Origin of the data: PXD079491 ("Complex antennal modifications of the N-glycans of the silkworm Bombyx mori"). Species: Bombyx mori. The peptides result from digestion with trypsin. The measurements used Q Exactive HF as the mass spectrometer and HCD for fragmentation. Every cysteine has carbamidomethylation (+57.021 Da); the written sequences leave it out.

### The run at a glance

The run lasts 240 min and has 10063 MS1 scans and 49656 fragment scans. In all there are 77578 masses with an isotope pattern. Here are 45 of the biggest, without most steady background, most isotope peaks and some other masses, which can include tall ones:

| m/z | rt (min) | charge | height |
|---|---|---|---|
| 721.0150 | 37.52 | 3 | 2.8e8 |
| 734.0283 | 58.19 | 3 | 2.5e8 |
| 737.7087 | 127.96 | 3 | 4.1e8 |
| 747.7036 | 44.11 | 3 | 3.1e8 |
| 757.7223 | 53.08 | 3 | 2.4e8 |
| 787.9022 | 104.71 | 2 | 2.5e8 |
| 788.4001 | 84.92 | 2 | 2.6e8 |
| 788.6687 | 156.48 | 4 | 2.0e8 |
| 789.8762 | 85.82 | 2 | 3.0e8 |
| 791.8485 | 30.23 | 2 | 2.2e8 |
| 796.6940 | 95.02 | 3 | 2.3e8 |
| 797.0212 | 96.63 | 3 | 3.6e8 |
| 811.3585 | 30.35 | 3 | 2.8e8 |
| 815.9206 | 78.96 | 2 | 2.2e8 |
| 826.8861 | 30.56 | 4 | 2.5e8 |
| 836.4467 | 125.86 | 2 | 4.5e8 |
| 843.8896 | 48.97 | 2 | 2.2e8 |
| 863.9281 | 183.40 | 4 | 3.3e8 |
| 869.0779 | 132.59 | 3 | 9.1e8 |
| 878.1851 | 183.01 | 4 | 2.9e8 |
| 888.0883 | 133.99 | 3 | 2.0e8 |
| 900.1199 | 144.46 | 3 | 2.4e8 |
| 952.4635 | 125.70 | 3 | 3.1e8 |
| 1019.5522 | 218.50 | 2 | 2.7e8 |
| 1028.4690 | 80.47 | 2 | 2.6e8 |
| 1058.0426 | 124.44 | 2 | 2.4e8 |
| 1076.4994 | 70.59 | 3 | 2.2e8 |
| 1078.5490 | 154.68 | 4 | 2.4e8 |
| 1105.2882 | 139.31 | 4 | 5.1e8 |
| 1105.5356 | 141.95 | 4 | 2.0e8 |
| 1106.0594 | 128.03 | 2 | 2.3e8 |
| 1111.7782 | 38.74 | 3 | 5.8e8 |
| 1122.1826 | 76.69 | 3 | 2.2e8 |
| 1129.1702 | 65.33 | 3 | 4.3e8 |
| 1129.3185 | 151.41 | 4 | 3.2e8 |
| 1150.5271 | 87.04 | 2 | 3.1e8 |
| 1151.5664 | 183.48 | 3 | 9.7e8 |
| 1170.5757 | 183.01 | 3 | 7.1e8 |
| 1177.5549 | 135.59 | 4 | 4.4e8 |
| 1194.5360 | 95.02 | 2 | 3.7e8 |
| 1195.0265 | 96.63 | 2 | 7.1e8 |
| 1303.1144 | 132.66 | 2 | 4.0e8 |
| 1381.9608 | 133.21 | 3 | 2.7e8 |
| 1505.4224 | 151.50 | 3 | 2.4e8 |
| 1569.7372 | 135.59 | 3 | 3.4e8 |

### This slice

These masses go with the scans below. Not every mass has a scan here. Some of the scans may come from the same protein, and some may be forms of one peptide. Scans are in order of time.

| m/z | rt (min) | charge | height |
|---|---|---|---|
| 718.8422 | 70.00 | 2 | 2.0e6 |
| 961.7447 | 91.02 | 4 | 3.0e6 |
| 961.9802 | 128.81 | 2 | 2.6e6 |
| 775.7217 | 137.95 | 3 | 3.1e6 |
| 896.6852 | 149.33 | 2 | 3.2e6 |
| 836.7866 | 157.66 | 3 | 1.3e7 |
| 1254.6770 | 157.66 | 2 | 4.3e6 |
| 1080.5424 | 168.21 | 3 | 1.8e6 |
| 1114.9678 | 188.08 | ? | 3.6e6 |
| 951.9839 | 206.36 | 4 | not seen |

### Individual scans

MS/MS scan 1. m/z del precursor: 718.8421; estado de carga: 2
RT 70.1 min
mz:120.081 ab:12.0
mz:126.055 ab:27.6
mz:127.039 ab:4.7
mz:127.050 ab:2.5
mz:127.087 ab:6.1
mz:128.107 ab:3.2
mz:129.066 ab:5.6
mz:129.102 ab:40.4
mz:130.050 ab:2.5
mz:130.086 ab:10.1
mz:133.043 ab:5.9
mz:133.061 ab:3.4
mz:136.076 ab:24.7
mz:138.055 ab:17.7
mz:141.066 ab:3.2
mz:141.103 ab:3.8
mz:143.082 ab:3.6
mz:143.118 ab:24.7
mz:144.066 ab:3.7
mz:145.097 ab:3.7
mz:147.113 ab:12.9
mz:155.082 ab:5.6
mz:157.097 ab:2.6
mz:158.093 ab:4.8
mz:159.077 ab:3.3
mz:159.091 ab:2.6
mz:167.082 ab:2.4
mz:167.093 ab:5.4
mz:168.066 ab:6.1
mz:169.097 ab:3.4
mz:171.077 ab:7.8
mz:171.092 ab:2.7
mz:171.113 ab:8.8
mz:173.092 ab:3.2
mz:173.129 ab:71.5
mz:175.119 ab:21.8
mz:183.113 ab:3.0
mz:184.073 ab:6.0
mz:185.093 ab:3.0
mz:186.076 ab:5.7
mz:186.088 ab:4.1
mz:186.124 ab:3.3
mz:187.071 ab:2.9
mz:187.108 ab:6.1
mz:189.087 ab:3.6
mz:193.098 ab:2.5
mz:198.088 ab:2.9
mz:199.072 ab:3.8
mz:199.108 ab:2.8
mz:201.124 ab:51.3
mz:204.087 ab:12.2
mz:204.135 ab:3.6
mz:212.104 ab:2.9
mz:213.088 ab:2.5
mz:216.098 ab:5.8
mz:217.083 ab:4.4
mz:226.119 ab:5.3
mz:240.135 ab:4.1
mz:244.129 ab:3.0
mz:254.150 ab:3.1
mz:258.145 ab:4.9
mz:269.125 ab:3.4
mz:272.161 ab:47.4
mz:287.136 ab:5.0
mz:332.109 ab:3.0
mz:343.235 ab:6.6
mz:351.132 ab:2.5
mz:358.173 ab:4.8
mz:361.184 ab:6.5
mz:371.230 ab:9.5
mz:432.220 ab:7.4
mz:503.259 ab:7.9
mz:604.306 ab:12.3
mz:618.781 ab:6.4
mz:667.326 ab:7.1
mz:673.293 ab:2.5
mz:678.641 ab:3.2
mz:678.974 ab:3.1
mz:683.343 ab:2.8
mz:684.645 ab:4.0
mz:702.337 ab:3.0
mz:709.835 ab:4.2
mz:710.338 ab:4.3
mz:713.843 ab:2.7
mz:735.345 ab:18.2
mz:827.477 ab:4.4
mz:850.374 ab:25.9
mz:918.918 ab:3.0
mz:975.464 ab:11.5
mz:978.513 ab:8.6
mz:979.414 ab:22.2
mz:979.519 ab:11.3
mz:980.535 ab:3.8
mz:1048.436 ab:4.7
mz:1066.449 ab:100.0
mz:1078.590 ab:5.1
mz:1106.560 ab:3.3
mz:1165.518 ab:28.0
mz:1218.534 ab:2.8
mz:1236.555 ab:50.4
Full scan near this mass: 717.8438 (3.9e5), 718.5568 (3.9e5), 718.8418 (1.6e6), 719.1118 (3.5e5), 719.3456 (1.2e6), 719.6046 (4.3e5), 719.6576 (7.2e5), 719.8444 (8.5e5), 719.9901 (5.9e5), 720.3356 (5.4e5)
What it could be:
- TVAVSEDMTAAGER, probability 99%
From: Pyruvate carboxylase (A0A8R2GAI3)
Peak identities: {"175.119": "y1 +R", "361.184": "y3 +GE", "432.220": "y4 +A", "503.259": "y5 +A", "604.306": "y6 +T", "735.345": "y7 +M", "850.374": "y8 +D", "979.414": "y9 +E", "1066.449": "y10 +S", "1165.518": "y11 +V", "1236.555": "y12 +A", "618.781": "y12^2", "201.124": "b2 +TV", "272.161": "b3 +A", "371.230": "b4 +V", "702.337": "b7 +SED", "158.093": "y1-NH3", "287.136": "y2-NH3", "1048.436": "y10-H2O", "1218.534": "y12-H2O", "183.113": "b2-H2O", "254.150": "b3-H2O", "173.129": "a2", "343.235": "a4", "709.835": "parent-H2O^2", "129.066": "int AG", "143.082": "int AA", "143.118": "int VA-CO", "145.097": "int TA-CO", "155.082": "int TA-H2O", "159.077": "int GE-CO", "169.097": "int VS-H2O", "171.113": "int VA", "173.092": "int TA", "187.071": "int GE", "187.108": "int VS", "189.087": "int SE-CO", "199.072": "int SE-H2O", "217.083": "int SE", "226.119": "int TAA-H2O", "240.135": "int AVS-H2O", "244.129": "int TAA", "258.145": "int AVS", "332.109": "int SED", "710.338": "parent-H2O^2 M+1"}

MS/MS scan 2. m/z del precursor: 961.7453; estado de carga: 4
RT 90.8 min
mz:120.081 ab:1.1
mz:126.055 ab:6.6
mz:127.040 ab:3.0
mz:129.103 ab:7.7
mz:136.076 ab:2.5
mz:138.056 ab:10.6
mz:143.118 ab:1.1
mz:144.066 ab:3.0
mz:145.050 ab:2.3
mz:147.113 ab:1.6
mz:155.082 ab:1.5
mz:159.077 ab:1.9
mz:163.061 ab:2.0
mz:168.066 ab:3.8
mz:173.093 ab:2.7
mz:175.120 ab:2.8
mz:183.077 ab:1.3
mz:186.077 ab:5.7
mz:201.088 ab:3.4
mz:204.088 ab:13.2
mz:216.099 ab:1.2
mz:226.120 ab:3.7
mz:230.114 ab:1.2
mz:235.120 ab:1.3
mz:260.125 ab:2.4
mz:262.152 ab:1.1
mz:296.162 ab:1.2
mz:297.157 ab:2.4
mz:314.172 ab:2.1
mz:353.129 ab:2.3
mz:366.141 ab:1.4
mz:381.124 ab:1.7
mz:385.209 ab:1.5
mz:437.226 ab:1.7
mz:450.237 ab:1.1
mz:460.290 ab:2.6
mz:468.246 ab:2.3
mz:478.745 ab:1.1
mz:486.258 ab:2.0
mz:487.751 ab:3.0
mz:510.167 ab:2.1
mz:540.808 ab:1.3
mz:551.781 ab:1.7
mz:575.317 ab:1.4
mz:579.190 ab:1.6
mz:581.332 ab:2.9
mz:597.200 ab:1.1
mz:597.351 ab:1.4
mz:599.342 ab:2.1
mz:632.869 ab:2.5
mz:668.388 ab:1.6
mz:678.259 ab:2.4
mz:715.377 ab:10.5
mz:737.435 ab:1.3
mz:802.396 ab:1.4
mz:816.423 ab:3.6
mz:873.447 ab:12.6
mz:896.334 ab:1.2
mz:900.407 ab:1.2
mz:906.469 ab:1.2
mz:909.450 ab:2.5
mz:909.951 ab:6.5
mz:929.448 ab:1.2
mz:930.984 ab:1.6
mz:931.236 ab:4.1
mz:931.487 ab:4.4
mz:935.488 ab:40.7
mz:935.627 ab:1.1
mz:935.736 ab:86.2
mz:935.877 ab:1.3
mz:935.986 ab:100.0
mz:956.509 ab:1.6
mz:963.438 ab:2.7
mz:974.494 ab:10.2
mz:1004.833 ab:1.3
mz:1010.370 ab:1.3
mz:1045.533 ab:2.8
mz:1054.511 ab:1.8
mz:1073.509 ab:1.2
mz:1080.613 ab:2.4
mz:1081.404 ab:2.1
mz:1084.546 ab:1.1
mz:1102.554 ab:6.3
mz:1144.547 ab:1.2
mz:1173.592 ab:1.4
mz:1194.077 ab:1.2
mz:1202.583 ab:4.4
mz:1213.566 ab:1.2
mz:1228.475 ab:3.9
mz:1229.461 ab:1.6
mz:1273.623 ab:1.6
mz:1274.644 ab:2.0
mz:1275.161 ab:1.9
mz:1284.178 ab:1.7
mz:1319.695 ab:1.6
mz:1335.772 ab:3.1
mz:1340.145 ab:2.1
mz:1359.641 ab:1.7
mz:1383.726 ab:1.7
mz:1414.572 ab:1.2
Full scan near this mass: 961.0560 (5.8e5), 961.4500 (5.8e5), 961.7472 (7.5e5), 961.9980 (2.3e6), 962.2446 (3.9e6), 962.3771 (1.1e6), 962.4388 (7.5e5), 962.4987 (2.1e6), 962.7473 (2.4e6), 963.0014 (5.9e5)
What it could be: unassigned

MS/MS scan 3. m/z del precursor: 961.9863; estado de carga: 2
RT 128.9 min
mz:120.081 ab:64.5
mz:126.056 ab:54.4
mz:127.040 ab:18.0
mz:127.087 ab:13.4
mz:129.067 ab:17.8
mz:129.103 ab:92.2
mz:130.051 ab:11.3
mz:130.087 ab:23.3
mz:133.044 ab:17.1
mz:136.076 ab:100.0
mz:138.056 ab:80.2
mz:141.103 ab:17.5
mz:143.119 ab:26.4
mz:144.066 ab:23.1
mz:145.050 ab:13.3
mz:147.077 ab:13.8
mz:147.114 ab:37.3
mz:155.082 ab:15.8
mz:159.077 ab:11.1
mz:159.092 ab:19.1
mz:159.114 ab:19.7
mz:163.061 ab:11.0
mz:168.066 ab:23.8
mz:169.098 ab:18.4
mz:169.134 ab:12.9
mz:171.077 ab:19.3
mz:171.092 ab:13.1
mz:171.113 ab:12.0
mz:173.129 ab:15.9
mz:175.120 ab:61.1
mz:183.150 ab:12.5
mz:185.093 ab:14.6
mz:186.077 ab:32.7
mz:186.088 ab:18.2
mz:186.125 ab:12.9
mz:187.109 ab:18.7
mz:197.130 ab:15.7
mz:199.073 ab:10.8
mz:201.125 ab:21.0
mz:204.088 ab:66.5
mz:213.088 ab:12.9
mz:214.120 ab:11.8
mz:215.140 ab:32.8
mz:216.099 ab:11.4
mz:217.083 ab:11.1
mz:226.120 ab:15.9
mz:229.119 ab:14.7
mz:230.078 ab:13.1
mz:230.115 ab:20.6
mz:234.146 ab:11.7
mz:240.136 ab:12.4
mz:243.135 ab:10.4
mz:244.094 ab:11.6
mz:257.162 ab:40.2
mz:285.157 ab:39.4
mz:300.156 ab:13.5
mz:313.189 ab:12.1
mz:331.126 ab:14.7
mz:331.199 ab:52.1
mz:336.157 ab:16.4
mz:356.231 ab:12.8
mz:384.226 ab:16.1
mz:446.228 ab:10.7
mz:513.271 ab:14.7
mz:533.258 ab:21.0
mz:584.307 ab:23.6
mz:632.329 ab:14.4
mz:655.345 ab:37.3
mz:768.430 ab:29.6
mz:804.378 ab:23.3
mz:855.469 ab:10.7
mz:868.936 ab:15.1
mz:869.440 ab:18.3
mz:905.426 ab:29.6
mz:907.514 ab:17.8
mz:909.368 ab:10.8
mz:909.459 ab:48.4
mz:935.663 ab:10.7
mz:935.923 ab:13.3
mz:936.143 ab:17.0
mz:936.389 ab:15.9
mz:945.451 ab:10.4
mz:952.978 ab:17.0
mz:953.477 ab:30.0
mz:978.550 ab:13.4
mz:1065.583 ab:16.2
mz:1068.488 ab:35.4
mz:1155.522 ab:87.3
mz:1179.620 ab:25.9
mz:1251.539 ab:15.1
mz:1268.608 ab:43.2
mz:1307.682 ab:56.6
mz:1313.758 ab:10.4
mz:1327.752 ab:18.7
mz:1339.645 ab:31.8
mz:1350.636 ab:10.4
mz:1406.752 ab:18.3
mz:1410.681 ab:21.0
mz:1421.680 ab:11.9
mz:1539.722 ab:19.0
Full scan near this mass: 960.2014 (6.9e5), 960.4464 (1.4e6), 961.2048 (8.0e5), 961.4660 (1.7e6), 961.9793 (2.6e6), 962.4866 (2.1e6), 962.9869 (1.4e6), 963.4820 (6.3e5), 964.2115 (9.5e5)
What it could be:
- AGGVVEAAISYTGDVSDPSK, probability 99%
From: Pyruvate carboxylase (A0A8R2GAI3)
Peak identities: {"147.114": "y1 +K", "234.146": "y2 +S", "331.199": "y3 +P", "446.228": "y4 +D", "533.258": "y5 +S", "632.329": "y6 +V", "804.378": "y8 +GD", "905.426": "y9 +T", "1068.488": "y10 +Y", "1155.522": "y11 +S", "1268.608": "y12 +I", "1339.645": "y13 +A", "1410.681": "y14 +A", "1539.722": "y15 +E", "869.440": "y17^2 +VV", "129.067": "b2 +AG", "186.088": "b3 +G", "285.157": "b4 +V", "384.226": "b5 +V", "513.271": "b6 +E", "584.307": "b7 +A", "655.345": "b8 +A", "768.430": "b9 +I", "855.469": "b10 +S", "129.103": "y1-H2O", "130.087": "y1-NH3", "313.189": "y3-H2O", "257.162": "a4", "356.231": "a5", "952.978": "parent-H2O^2", "214.120": "int GGV", "300.156": "int VEA", "136.076": "Imm-Y", "953.477": "parent-H2O^2 M+1"}

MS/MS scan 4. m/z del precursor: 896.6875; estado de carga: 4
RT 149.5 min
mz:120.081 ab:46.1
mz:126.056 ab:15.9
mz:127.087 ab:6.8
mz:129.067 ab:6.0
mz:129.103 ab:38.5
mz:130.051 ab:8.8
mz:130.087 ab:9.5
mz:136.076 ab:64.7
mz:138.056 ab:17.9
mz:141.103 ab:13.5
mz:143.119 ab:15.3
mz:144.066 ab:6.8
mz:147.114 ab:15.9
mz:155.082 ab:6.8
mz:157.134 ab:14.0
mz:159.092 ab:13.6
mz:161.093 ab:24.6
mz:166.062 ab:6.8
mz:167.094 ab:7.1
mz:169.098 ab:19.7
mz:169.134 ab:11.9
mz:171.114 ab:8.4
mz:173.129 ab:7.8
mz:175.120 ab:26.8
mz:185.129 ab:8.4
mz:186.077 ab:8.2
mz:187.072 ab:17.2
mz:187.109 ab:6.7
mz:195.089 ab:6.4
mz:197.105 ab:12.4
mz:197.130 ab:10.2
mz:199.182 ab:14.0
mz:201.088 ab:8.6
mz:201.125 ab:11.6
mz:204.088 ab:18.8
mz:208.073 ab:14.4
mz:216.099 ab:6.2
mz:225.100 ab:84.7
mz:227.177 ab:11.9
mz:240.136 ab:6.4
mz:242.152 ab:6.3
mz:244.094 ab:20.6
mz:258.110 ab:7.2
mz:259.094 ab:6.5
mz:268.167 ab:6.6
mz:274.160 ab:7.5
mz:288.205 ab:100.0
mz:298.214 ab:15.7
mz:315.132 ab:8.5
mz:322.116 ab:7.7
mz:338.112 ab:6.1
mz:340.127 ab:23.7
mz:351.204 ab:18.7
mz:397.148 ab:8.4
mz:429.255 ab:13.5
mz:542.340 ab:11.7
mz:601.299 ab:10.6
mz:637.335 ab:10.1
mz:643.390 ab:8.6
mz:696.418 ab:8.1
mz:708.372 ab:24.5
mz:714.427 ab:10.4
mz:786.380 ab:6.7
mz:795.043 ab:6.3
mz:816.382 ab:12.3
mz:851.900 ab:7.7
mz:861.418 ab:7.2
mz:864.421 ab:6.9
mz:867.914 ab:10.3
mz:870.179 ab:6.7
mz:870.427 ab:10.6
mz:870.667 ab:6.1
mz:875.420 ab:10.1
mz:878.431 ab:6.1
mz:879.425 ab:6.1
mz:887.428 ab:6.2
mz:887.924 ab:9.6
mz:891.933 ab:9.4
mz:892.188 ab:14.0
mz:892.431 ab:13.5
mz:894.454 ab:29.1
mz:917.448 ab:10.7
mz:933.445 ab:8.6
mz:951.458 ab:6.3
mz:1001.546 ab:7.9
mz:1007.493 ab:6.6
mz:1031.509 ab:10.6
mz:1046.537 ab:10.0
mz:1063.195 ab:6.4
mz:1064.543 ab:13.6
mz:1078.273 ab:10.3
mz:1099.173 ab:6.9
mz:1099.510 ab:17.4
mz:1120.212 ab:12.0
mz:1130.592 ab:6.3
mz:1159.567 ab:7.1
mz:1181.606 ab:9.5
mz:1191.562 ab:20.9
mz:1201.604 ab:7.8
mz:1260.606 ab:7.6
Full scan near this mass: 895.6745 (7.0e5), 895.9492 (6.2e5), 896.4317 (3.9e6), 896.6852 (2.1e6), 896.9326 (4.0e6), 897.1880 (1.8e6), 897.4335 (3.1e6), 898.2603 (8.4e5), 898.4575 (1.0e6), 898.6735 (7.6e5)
What it could be:
- SHDGPVTGLSLHPTGDYVLSTSSDQHWAFSDIR picked at isotope +1, probability 99%
From: Pre-mRNA-processing factor 19 (A0A8R1WH92)
Peak identities: {"175.120": "y1 +R", "288.205": "y2 +I", "637.335": "y5 +FSD", "708.372": "y6 +A", "894.454": "y7 +W", "1031.509": "y8 +H", "1159.567": "y9 +Q", "875.420": "y15^2", "1191.562": "y21^2", "1120.212": "y31^3", "225.100": "b2 +SH", "340.127": "b3 +D", "397.148": "b4 +G", "864.421": "b9", "951.458": "b10 +S", "1064.543": "b11 +L", "1201.604": "b12 +H", "601.299": "b12^2", "786.380": "b16^2", "867.914": "b17^2 +Y", "917.448": "b18^2 +V", "1099.173": "b31^3", "322.116": "b3-H2O", "933.445": "b10-H2O", "1046.537": "b11-H2O", "197.105": "a2", "891.933": "parent-H2O^4", "127.087": "int GP-CO", "143.119": "int GL-CO", "155.082": "int GP", "169.134": "int PV-CO", "171.114": "int GL", "173.129": "int VT-CO", "197.130": "int PV", "201.125": "int VT", "216.099": "int DQ-CO", "244.094": "int DQ", "120.081": "Imm-F", "136.076": "Imm-Y", "159.092": "Imm-W", "892.188": "parent-H2O^4 M+1", "892.431": "parent-H2O^4 M+2", "1099.510": "b31^3 M+1"}

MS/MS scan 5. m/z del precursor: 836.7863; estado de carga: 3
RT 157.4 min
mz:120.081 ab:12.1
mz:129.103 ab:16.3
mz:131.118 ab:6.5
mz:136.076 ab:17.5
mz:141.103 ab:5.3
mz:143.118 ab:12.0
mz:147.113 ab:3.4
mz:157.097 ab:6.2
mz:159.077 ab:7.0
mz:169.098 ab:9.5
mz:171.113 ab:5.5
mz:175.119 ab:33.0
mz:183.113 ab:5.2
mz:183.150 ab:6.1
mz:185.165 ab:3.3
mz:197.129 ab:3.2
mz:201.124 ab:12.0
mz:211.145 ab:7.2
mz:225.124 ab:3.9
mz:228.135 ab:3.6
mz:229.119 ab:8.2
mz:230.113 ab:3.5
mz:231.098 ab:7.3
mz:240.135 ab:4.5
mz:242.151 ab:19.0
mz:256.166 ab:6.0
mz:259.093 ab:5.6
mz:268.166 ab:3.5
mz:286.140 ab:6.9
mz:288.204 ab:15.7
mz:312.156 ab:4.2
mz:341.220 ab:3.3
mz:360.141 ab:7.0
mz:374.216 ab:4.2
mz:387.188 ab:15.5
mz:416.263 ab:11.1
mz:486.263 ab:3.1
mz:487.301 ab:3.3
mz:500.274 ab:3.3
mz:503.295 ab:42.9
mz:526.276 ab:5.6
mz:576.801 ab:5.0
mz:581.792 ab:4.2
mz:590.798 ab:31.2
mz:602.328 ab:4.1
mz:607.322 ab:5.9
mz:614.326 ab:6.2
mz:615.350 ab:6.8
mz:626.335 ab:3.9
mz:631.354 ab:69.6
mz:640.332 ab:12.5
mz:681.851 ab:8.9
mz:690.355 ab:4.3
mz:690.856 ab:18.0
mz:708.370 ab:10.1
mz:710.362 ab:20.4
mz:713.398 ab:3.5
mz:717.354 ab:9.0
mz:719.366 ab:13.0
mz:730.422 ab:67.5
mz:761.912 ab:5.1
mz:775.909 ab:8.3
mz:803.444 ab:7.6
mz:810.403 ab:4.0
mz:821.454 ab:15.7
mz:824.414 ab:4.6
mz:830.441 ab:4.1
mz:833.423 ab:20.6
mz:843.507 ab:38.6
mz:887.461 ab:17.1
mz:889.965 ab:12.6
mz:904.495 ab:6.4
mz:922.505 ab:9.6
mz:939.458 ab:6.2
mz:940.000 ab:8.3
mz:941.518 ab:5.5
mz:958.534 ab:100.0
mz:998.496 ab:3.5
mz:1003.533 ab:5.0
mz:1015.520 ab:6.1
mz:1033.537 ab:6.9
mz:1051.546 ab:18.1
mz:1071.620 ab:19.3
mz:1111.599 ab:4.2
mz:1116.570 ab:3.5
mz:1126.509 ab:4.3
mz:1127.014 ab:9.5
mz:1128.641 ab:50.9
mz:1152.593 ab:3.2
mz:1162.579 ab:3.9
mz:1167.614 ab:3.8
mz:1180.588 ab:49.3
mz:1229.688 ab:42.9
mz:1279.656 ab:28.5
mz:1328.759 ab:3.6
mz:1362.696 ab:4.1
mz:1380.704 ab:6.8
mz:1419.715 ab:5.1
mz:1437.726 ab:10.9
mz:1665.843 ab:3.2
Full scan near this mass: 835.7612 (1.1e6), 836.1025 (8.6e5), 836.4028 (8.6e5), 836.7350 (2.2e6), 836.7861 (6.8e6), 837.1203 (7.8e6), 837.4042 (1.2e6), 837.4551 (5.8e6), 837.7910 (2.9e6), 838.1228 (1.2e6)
What it could be:
- LQVEHTITEEVTGIDLVQSQIR, probability 99%
From: Pyruvate carboxylase (A0A8R2GAI3)
Peak identities: {"175.119": "y1 +R", "288.204": "y2 +I", "416.263": "y3 +Q", "503.295": "y4 +S", "631.354": "y5 +Q", "730.422": "y6 +V", "843.507": "y7 +L", "958.534": "y8 +D", "1071.620": "y9 +I", "1128.641": "y10 +G", "1229.688": "y11 +T", "615.350": "y11^2", "1328.759": "y12 +V", "242.151": "b2 +LQ", "341.220": "b3 +V", "607.322": "b5 +EH", "708.370": "b6 +T", "821.454": "b7 +I", "922.505": "b8 +T", "1051.546": "b9 +E", "526.276": "b9^2", "1180.588": "b10 +E", "590.798": "b10^2", "1279.656": "b11 +V", "640.332": "b11^2", "1380.704": "b12 +T", "690.856": "b12^2", "1437.726": "b13 +G", "719.366": "b13^2", "775.909": "b14^2 +I", "1665.843": "b15 +D", "833.423": "b15^2", "889.965": "b16^2 +L", "1003.533": "b18^2 +VQ", "1167.614": "b21^2 +SQI", "614.326": "y5-NH3", "713.398": "y6-NH3", "225.124": "b2-NH3", "690.355": "b6-H2O", "803.444": "b7-H2O", "904.495": "b8-H2O", "1033.537": "b9-H2O", "1162.579": "b10-H2O", "581.792": "b10-H2O^2", "1362.696": "b12-H2O", "681.851": "b12-H2O^2", "1419.715": "b13-H2O", "710.362": "b13-H2O^2", "824.414": "b15-H2O^2", "1152.593": "a10", "143.118": "int GI-CO", "159.077": "int TG", "171.113": "int GI", "183.113": "int VT-H2O", "201.124": "int VT", "228.135": "int QV", "229.119": "int VE", "231.098": "int TE", "259.093": "int EE", "286.140": "int GID", "360.141": "int TEE", "387.188": "int EVTG"}
Another precursor seems to contribute: GVVPLFGSEDECTTQGLDDLAQR (3+, m/z 836.40): b2 157.097, b3 256.166, y3 374.216, y4 487.301, y5 602.328, y6 717.354, y7 830.441, y8 887.461, y9 1015.520, y10 1116.570

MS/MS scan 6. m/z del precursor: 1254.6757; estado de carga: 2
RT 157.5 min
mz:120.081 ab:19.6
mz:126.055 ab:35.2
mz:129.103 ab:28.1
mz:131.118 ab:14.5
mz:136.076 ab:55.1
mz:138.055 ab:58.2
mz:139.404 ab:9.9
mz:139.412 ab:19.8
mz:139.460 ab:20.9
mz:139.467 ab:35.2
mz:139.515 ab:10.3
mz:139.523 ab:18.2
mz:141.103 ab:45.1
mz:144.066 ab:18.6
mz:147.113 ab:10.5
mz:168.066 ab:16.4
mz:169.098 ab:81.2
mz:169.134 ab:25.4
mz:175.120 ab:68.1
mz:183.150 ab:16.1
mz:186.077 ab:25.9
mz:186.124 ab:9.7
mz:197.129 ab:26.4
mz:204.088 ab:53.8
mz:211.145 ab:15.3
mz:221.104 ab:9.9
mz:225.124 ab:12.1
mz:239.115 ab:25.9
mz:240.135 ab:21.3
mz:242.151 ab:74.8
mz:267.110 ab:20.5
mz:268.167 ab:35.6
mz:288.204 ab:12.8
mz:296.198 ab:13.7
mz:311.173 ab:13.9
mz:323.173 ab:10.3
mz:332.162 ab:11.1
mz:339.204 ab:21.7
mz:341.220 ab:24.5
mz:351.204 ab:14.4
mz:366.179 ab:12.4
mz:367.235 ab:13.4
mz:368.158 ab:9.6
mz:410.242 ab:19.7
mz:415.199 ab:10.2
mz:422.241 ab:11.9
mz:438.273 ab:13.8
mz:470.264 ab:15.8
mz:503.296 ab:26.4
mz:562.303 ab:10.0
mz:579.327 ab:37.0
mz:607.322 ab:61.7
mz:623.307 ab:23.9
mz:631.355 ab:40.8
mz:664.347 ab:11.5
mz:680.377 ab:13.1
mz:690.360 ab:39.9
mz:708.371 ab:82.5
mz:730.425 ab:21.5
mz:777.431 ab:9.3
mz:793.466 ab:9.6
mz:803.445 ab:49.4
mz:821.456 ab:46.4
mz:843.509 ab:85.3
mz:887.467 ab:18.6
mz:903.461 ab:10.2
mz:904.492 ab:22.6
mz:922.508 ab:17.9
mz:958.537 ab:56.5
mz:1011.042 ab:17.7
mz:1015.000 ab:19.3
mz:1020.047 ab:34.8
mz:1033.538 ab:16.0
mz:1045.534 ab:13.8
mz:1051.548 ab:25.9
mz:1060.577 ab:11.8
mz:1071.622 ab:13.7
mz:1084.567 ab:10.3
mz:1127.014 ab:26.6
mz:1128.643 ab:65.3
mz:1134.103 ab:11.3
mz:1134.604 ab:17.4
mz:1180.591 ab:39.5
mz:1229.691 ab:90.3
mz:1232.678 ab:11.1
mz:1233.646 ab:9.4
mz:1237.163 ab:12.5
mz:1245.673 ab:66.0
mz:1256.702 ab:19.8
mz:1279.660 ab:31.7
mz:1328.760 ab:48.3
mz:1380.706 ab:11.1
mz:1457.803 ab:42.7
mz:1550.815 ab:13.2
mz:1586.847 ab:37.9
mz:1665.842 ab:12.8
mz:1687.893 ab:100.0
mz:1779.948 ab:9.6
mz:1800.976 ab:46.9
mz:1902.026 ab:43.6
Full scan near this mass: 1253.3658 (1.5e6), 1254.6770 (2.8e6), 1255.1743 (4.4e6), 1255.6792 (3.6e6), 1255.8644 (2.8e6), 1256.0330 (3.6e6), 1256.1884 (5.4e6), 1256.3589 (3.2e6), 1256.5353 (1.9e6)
Same neutral mass as scan 5, in a different charge state and at about the same time. Shared peaks include that scan's y5, y6, y7, y8, y9, y10, y11 and y12.
What it could be:
- LQVEHTITEEVTGIDLVQSQIR, probability 99%
From: Pyruvate carboxylase (A0A8R2GAI3)
Peak identities: {"175.120": "y1 +R", "288.204": "y2 +I", "503.296": "y4 +SQ", "631.355": "y5 +Q", "730.425": "y6 +V", "843.509": "y7 +L", "958.537": "y8 +D", "1071.622": "y9 +I", "1128.643": "y10 +G", "1229.691": "y11 +T", "1328.760": "y12 +V", "1457.803": "y13 +E", "1586.847": "y14 +E", "1687.893": "y15 +T", "1800.976": "y16 +I", "1902.026": "y17 +T", "1020.047": "y18^2 +H", "1084.567": "y19^2 +E", "1134.103": "y20^2 +V", "242.151": "b2 +LQ", "341.220": "b3 +V", "470.264": "b4 +E", "607.322": "b5 +H", "708.371": "b6 +T", "821.456": "b7 +I", "922.508": "b8 +T", "1051.548": "b9 +E", "1180.591": "b10 +E", "1279.660": "b11 +V", "1380.706": "b12 +T", "1550.815": "b14 +GI", "1665.842": "b15 +D", "1011.042": "y18-H2O^2", "225.124": "b2-NH3", "690.360": "b6-H2O", "803.445": "b7-H2O", "904.492": "b8-H2O", "1033.538": "b9-H2O", "579.327": "a5", "680.377": "a6", "793.466": "a7", "1245.673": "parent-H2O^2", "221.104": "int HT-H2O", "239.115": "int HT", "267.110": "int EH", "366.179": "int VEH", "368.158": "int EHT", "1134.604": "y20^2 M+1"}

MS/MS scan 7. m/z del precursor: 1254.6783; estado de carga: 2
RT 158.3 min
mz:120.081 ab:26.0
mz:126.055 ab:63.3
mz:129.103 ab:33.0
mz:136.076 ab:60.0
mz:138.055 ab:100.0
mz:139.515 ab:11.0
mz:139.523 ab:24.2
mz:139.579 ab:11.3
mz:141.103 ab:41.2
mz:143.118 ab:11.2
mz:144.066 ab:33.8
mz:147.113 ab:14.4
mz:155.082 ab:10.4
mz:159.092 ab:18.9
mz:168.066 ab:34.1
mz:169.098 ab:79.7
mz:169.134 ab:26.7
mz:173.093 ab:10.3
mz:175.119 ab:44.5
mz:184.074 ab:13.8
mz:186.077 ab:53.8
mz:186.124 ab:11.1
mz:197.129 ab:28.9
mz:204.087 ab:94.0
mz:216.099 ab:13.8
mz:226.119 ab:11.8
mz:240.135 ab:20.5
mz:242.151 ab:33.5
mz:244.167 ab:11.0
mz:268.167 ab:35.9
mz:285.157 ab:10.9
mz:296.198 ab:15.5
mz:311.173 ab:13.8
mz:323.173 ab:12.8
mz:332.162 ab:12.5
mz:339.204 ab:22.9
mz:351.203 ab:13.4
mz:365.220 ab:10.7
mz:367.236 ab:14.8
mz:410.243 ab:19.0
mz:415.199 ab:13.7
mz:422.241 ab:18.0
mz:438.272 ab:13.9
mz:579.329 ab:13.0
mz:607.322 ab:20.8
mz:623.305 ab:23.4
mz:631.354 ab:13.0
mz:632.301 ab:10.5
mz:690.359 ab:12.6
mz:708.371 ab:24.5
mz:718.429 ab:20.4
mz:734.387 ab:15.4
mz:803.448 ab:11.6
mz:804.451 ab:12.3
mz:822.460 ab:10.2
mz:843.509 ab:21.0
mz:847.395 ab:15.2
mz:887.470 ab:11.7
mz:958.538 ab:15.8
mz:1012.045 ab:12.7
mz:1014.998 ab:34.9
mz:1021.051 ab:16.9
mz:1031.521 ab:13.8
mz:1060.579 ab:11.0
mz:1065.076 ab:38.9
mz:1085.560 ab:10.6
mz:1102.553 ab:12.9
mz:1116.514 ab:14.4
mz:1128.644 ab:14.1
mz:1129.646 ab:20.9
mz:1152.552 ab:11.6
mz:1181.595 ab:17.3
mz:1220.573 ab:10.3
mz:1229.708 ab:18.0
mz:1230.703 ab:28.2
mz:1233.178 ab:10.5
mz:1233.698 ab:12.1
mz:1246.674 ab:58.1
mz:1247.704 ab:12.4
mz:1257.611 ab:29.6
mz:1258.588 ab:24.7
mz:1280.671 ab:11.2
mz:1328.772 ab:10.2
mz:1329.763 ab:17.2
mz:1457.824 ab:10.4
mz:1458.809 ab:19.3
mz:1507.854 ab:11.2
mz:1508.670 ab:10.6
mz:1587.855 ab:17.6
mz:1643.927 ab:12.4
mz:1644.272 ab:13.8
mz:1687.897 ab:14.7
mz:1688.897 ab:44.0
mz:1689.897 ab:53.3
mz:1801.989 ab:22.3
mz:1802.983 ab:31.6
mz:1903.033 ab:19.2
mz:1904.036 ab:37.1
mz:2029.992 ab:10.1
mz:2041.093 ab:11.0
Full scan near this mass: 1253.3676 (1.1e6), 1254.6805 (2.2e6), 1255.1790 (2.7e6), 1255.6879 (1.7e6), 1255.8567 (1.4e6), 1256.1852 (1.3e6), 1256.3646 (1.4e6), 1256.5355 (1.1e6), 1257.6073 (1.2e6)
The same neutral mass as scan 5, at another charge. Recurring here: scan 5's b5, b6, y1, y5, y7, y8, y10 and y12.
What it could be:
- LQVEHTITEEVTGIDLVQSQIR, probability 90%
From: Pyruvate carboxylase (A0A8R2GAI3)
Peak identities: {"175.119": "y1 +R", "631.354": "y5", "843.509": "y7 +LV", "958.538": "y8 +D", "1128.644": "y10 +GI", "1328.772": "y12 +VT", "1687.897": "y15 +TEE", "242.151": "b2 +LQ", "607.322": "b5 +VEH", "708.371": "b6 +T", "690.359": "b6-H2O", "803.448": "b7-H2O", "1102.553": "b20-NH3^2", "579.329": "a5"}

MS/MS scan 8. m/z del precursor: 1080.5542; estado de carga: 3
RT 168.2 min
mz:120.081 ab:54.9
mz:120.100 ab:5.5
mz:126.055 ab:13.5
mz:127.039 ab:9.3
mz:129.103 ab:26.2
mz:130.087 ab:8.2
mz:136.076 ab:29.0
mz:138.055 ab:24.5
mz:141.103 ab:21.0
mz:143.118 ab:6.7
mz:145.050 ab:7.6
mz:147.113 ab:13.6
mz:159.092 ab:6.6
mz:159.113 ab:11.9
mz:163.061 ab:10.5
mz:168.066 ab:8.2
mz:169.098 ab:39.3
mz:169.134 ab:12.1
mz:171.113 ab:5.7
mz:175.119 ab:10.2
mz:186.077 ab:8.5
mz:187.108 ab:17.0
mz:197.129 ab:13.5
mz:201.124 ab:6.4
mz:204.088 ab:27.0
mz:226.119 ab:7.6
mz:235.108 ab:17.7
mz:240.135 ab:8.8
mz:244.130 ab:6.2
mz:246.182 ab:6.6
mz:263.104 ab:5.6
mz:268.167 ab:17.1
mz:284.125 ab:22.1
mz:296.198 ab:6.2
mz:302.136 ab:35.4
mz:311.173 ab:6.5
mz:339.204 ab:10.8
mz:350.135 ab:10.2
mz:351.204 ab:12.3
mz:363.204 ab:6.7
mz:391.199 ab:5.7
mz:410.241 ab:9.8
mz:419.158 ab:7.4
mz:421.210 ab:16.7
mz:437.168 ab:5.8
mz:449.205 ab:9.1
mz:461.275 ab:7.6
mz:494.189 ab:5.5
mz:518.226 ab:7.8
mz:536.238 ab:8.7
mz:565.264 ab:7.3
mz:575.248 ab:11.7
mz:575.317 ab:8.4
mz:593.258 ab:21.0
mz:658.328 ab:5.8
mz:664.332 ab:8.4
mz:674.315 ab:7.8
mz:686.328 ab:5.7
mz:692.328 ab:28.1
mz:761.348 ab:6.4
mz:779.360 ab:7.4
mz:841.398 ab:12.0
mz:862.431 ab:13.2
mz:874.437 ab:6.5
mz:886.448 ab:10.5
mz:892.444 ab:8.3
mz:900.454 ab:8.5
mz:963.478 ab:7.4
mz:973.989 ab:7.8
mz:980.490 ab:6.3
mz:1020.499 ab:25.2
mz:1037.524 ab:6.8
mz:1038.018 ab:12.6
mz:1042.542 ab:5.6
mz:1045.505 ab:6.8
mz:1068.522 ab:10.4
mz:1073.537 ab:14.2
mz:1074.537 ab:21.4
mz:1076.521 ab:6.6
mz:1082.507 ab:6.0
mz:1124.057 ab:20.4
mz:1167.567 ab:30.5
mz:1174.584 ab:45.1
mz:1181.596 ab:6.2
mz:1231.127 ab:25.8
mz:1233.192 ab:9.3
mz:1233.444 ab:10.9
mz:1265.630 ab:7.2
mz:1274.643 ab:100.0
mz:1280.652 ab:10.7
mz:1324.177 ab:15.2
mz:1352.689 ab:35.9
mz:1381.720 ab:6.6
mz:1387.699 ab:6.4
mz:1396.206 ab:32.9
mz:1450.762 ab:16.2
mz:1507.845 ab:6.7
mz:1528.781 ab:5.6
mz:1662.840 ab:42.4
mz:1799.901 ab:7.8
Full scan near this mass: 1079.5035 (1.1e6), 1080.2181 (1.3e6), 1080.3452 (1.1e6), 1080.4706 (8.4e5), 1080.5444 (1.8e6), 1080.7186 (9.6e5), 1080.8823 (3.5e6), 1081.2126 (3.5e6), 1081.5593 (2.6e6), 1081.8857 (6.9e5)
What it could be:
- VSDFSGVSLTTAQFHPDGLIFGTGTENSQVK, probability 99%
From: Pre-mRNA-processing factor 19 (A0A8R1WH92)
Peak identities: {"147.113": "y1 +K", "246.182": "y2 +V", "461.275": "y4 +SQ", "575.317": "y5 +N", "862.431": "y8 +GTE", "963.478": "y9 +T", "1020.499": "y10 +G", "1167.567": "y11 +F", "1280.652": "y12 +I", "1450.762": "y14 +GL", "1662.840": "y16 +PD", "1799.901": "y17 +H", "900.454": "y17^2", "973.989": "y18^2 +F", "1038.018": "y19^2 +Q", "1073.537": "y20^2 +A", "1124.057": "y21^2 +T", "1174.584": "y22^2 +T", "1231.127": "y23^2 +L", "1274.643": "y24^2 +S", "1324.177": "y25^2 +V", "1352.689": "y26^2 +G", "1396.206": "y27^2 +S", "187.108": "b2 +VS", "302.136": "b3 +D", "449.205": "b4 +F", "536.238": "b5 +S", "593.258": "b6 +G", "692.328": "b7 +V", "779.360": "b8 +S", "892.444": "b9 +L", "129.103": "y1-H2O", "130.087": "y1-NH3", "1265.630": "y24-H2O^2", "1387.699": "y27-NH3^2", "169.098": "b2-H2O", "284.125": "b3-H2O", "518.226": "b5-H2O", "575.248": "b6-H2O", "674.315": "b7-H2O", "761.348": "b8-H2O", "874.437": "b9-H2O", "1076.521": "b11-H2O", "159.113": "a2", "421.210": "a4", "565.264": "a6", "664.332": "a7", "1074.537": "parent-H2O^3", "143.118": "int GL-CO", "171.113": "int GL", "201.124": "int SL", "226.119": "int SGV-H2O", "235.108": "int FS", "244.130": "int SGV", "263.104": "int DF", "350.135": "int SDF", "391.199": "int FSGV", "437.168": "int SDFS", "120.081": "Imm-F"}

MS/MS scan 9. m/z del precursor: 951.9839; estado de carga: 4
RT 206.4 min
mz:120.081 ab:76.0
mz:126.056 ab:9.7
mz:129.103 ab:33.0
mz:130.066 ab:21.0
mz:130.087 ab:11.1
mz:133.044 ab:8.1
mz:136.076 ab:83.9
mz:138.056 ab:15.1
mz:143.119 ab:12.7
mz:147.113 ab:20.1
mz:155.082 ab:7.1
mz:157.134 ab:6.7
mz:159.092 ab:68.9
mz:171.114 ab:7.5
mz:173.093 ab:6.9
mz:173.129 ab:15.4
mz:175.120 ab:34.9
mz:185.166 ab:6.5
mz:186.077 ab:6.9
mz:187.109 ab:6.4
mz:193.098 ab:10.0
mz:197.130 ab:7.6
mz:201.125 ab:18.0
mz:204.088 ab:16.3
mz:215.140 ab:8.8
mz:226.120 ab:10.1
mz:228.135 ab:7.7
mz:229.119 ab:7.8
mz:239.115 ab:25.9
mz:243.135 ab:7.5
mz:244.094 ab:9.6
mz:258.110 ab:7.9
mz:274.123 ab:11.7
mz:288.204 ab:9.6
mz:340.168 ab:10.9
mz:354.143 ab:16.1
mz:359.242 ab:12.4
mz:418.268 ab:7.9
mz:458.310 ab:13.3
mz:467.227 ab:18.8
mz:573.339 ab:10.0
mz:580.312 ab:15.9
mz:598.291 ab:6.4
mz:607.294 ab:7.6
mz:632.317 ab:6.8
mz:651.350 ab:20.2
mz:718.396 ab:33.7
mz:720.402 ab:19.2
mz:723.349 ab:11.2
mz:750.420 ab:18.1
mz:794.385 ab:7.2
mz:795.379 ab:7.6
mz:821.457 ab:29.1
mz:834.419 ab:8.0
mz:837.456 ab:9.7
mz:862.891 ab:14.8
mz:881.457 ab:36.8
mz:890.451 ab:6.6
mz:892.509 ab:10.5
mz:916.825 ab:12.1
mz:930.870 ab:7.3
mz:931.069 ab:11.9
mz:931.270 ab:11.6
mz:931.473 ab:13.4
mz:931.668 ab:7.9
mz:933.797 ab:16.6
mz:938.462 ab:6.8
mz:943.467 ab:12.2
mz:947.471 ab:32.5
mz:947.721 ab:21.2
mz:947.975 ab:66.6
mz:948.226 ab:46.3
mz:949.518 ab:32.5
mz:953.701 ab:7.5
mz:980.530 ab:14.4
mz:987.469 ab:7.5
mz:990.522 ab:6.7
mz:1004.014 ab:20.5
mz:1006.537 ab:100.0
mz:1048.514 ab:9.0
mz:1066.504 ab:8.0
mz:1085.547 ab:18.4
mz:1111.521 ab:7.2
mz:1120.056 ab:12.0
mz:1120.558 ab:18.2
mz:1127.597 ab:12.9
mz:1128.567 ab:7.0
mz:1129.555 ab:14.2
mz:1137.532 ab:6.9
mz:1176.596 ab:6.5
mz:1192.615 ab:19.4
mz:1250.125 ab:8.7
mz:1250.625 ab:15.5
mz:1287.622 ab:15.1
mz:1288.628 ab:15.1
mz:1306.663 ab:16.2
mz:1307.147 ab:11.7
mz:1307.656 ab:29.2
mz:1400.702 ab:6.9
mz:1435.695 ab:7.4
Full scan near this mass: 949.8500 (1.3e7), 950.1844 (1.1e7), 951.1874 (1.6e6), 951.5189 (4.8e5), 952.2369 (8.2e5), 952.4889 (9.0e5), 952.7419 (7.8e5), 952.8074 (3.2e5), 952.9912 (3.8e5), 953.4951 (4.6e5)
What it could be:
- THDLLAVSPYVAHNFNNLYSLENWGGATFDVALR, probability 99%
From: Pyruvate carboxylase (A0A8R2GAI3)
Peak identities: {"175.120": "y1 +R", "288.204": "y2 +L", "359.242": "y3 +A", "458.310": "y4 +V", "573.339": "y5 +D", "720.402": "y6 +F", "821.457": "y7 +T", "949.518": "y9 +GA", "1006.537": "y10 +G", "1192.615": "y11 +W", "1306.663": "y12 +N", "1435.695": "y13 +E", "239.115": "b2 +TH", "354.143": "b3 +D", "467.227": "b4 +L", "580.312": "b5 +L", "651.350": "b6 +A", "750.420": "b7 +V", "837.456": "b8 +S", "890.451": "b16^2", "947.471": "b17^2 +N", "1004.014": "b18^2 +L", "1085.547": "b19^2 +Y", "1250.125": "b22^2 +SLE", "1307.147": "b23^2 +N", "933.797": "b24^3 +W", "947.975": "y17-NH3^2", "938.462": "b17-H2O^2", "1120.056": "b20-H2O^2", "1120.558": "b20-NH3^2", "1176.596": "b21-H2O^2", "947.721": "parent-NH3^4", "143.119": "int AV-CO", "155.082": "int AT-H2O", "171.114": "int AV", "173.093": "int AT", "173.129": "int SL-CO", "187.109": "int VS", "201.125": "int SL", "215.140": "int LE-CO", "228.135": "int NL", "229.119": "int DL", "243.135": "int LE", "244.094": "int EN", "120.081": "Imm-F", "136.076": "Imm-Y", "159.092": "Imm-W", "1250.625": "b22^2 M+1", "1307.656": "b23^2 M+1"}

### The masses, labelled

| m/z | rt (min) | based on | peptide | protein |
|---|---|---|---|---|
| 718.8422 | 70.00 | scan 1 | TVAVSEDMTAAGER | Pyruvate carboxylase (A0A8R2GAI3) |
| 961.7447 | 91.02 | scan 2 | unlabelled | - |
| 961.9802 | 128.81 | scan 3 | AGGVVEAAISYTGDVSDPSK | Pyruvate carboxylase (A0A8R2GAI3) |
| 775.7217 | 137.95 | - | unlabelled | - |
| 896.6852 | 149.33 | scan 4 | SHDGPVTGLSLHPTGDYVLSTSSDQHWAFSDIR picked at isotope +1 | Pre-mRNA-processing factor 19 (A0A8R1WH92) |
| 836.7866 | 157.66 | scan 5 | LQVEHTITEEVTGIDLVQSQIR | Pyruvate carboxylase (A0A8R2GAI3) |
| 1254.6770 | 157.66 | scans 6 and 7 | LQVEHTITEEVTGIDLVQSQIR | Pyruvate carboxylase (A0A8R2GAI3) |
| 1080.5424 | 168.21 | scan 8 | VSDFSGVSLTTAQFHPDGLIFGTGTENSQVK | Pre-mRNA-processing factor 19 (A0A8R1WH92) |
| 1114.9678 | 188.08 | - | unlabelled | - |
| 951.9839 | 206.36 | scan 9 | THDLLAVSPYVAHNFNNLYSLENWGGATFDVALR | Pyruvate carboxylase (A0A8R2GAI3) |

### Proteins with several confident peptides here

- Scans 1, 3, 5, 6, 7 and 9: 4 peptides of Pyruvate carboxylase (A0A8R2GAI3). These scans cover residues 332-353, 610-643, 722-741 and 1087-1100 of its 1204 residues.
- Scans 4 and 8: 2 peptides of Pre-mRNA-processing factor 19 (A0A8R1WH92). These scans cover residues 337-369 and 377-407 of its 537 residues.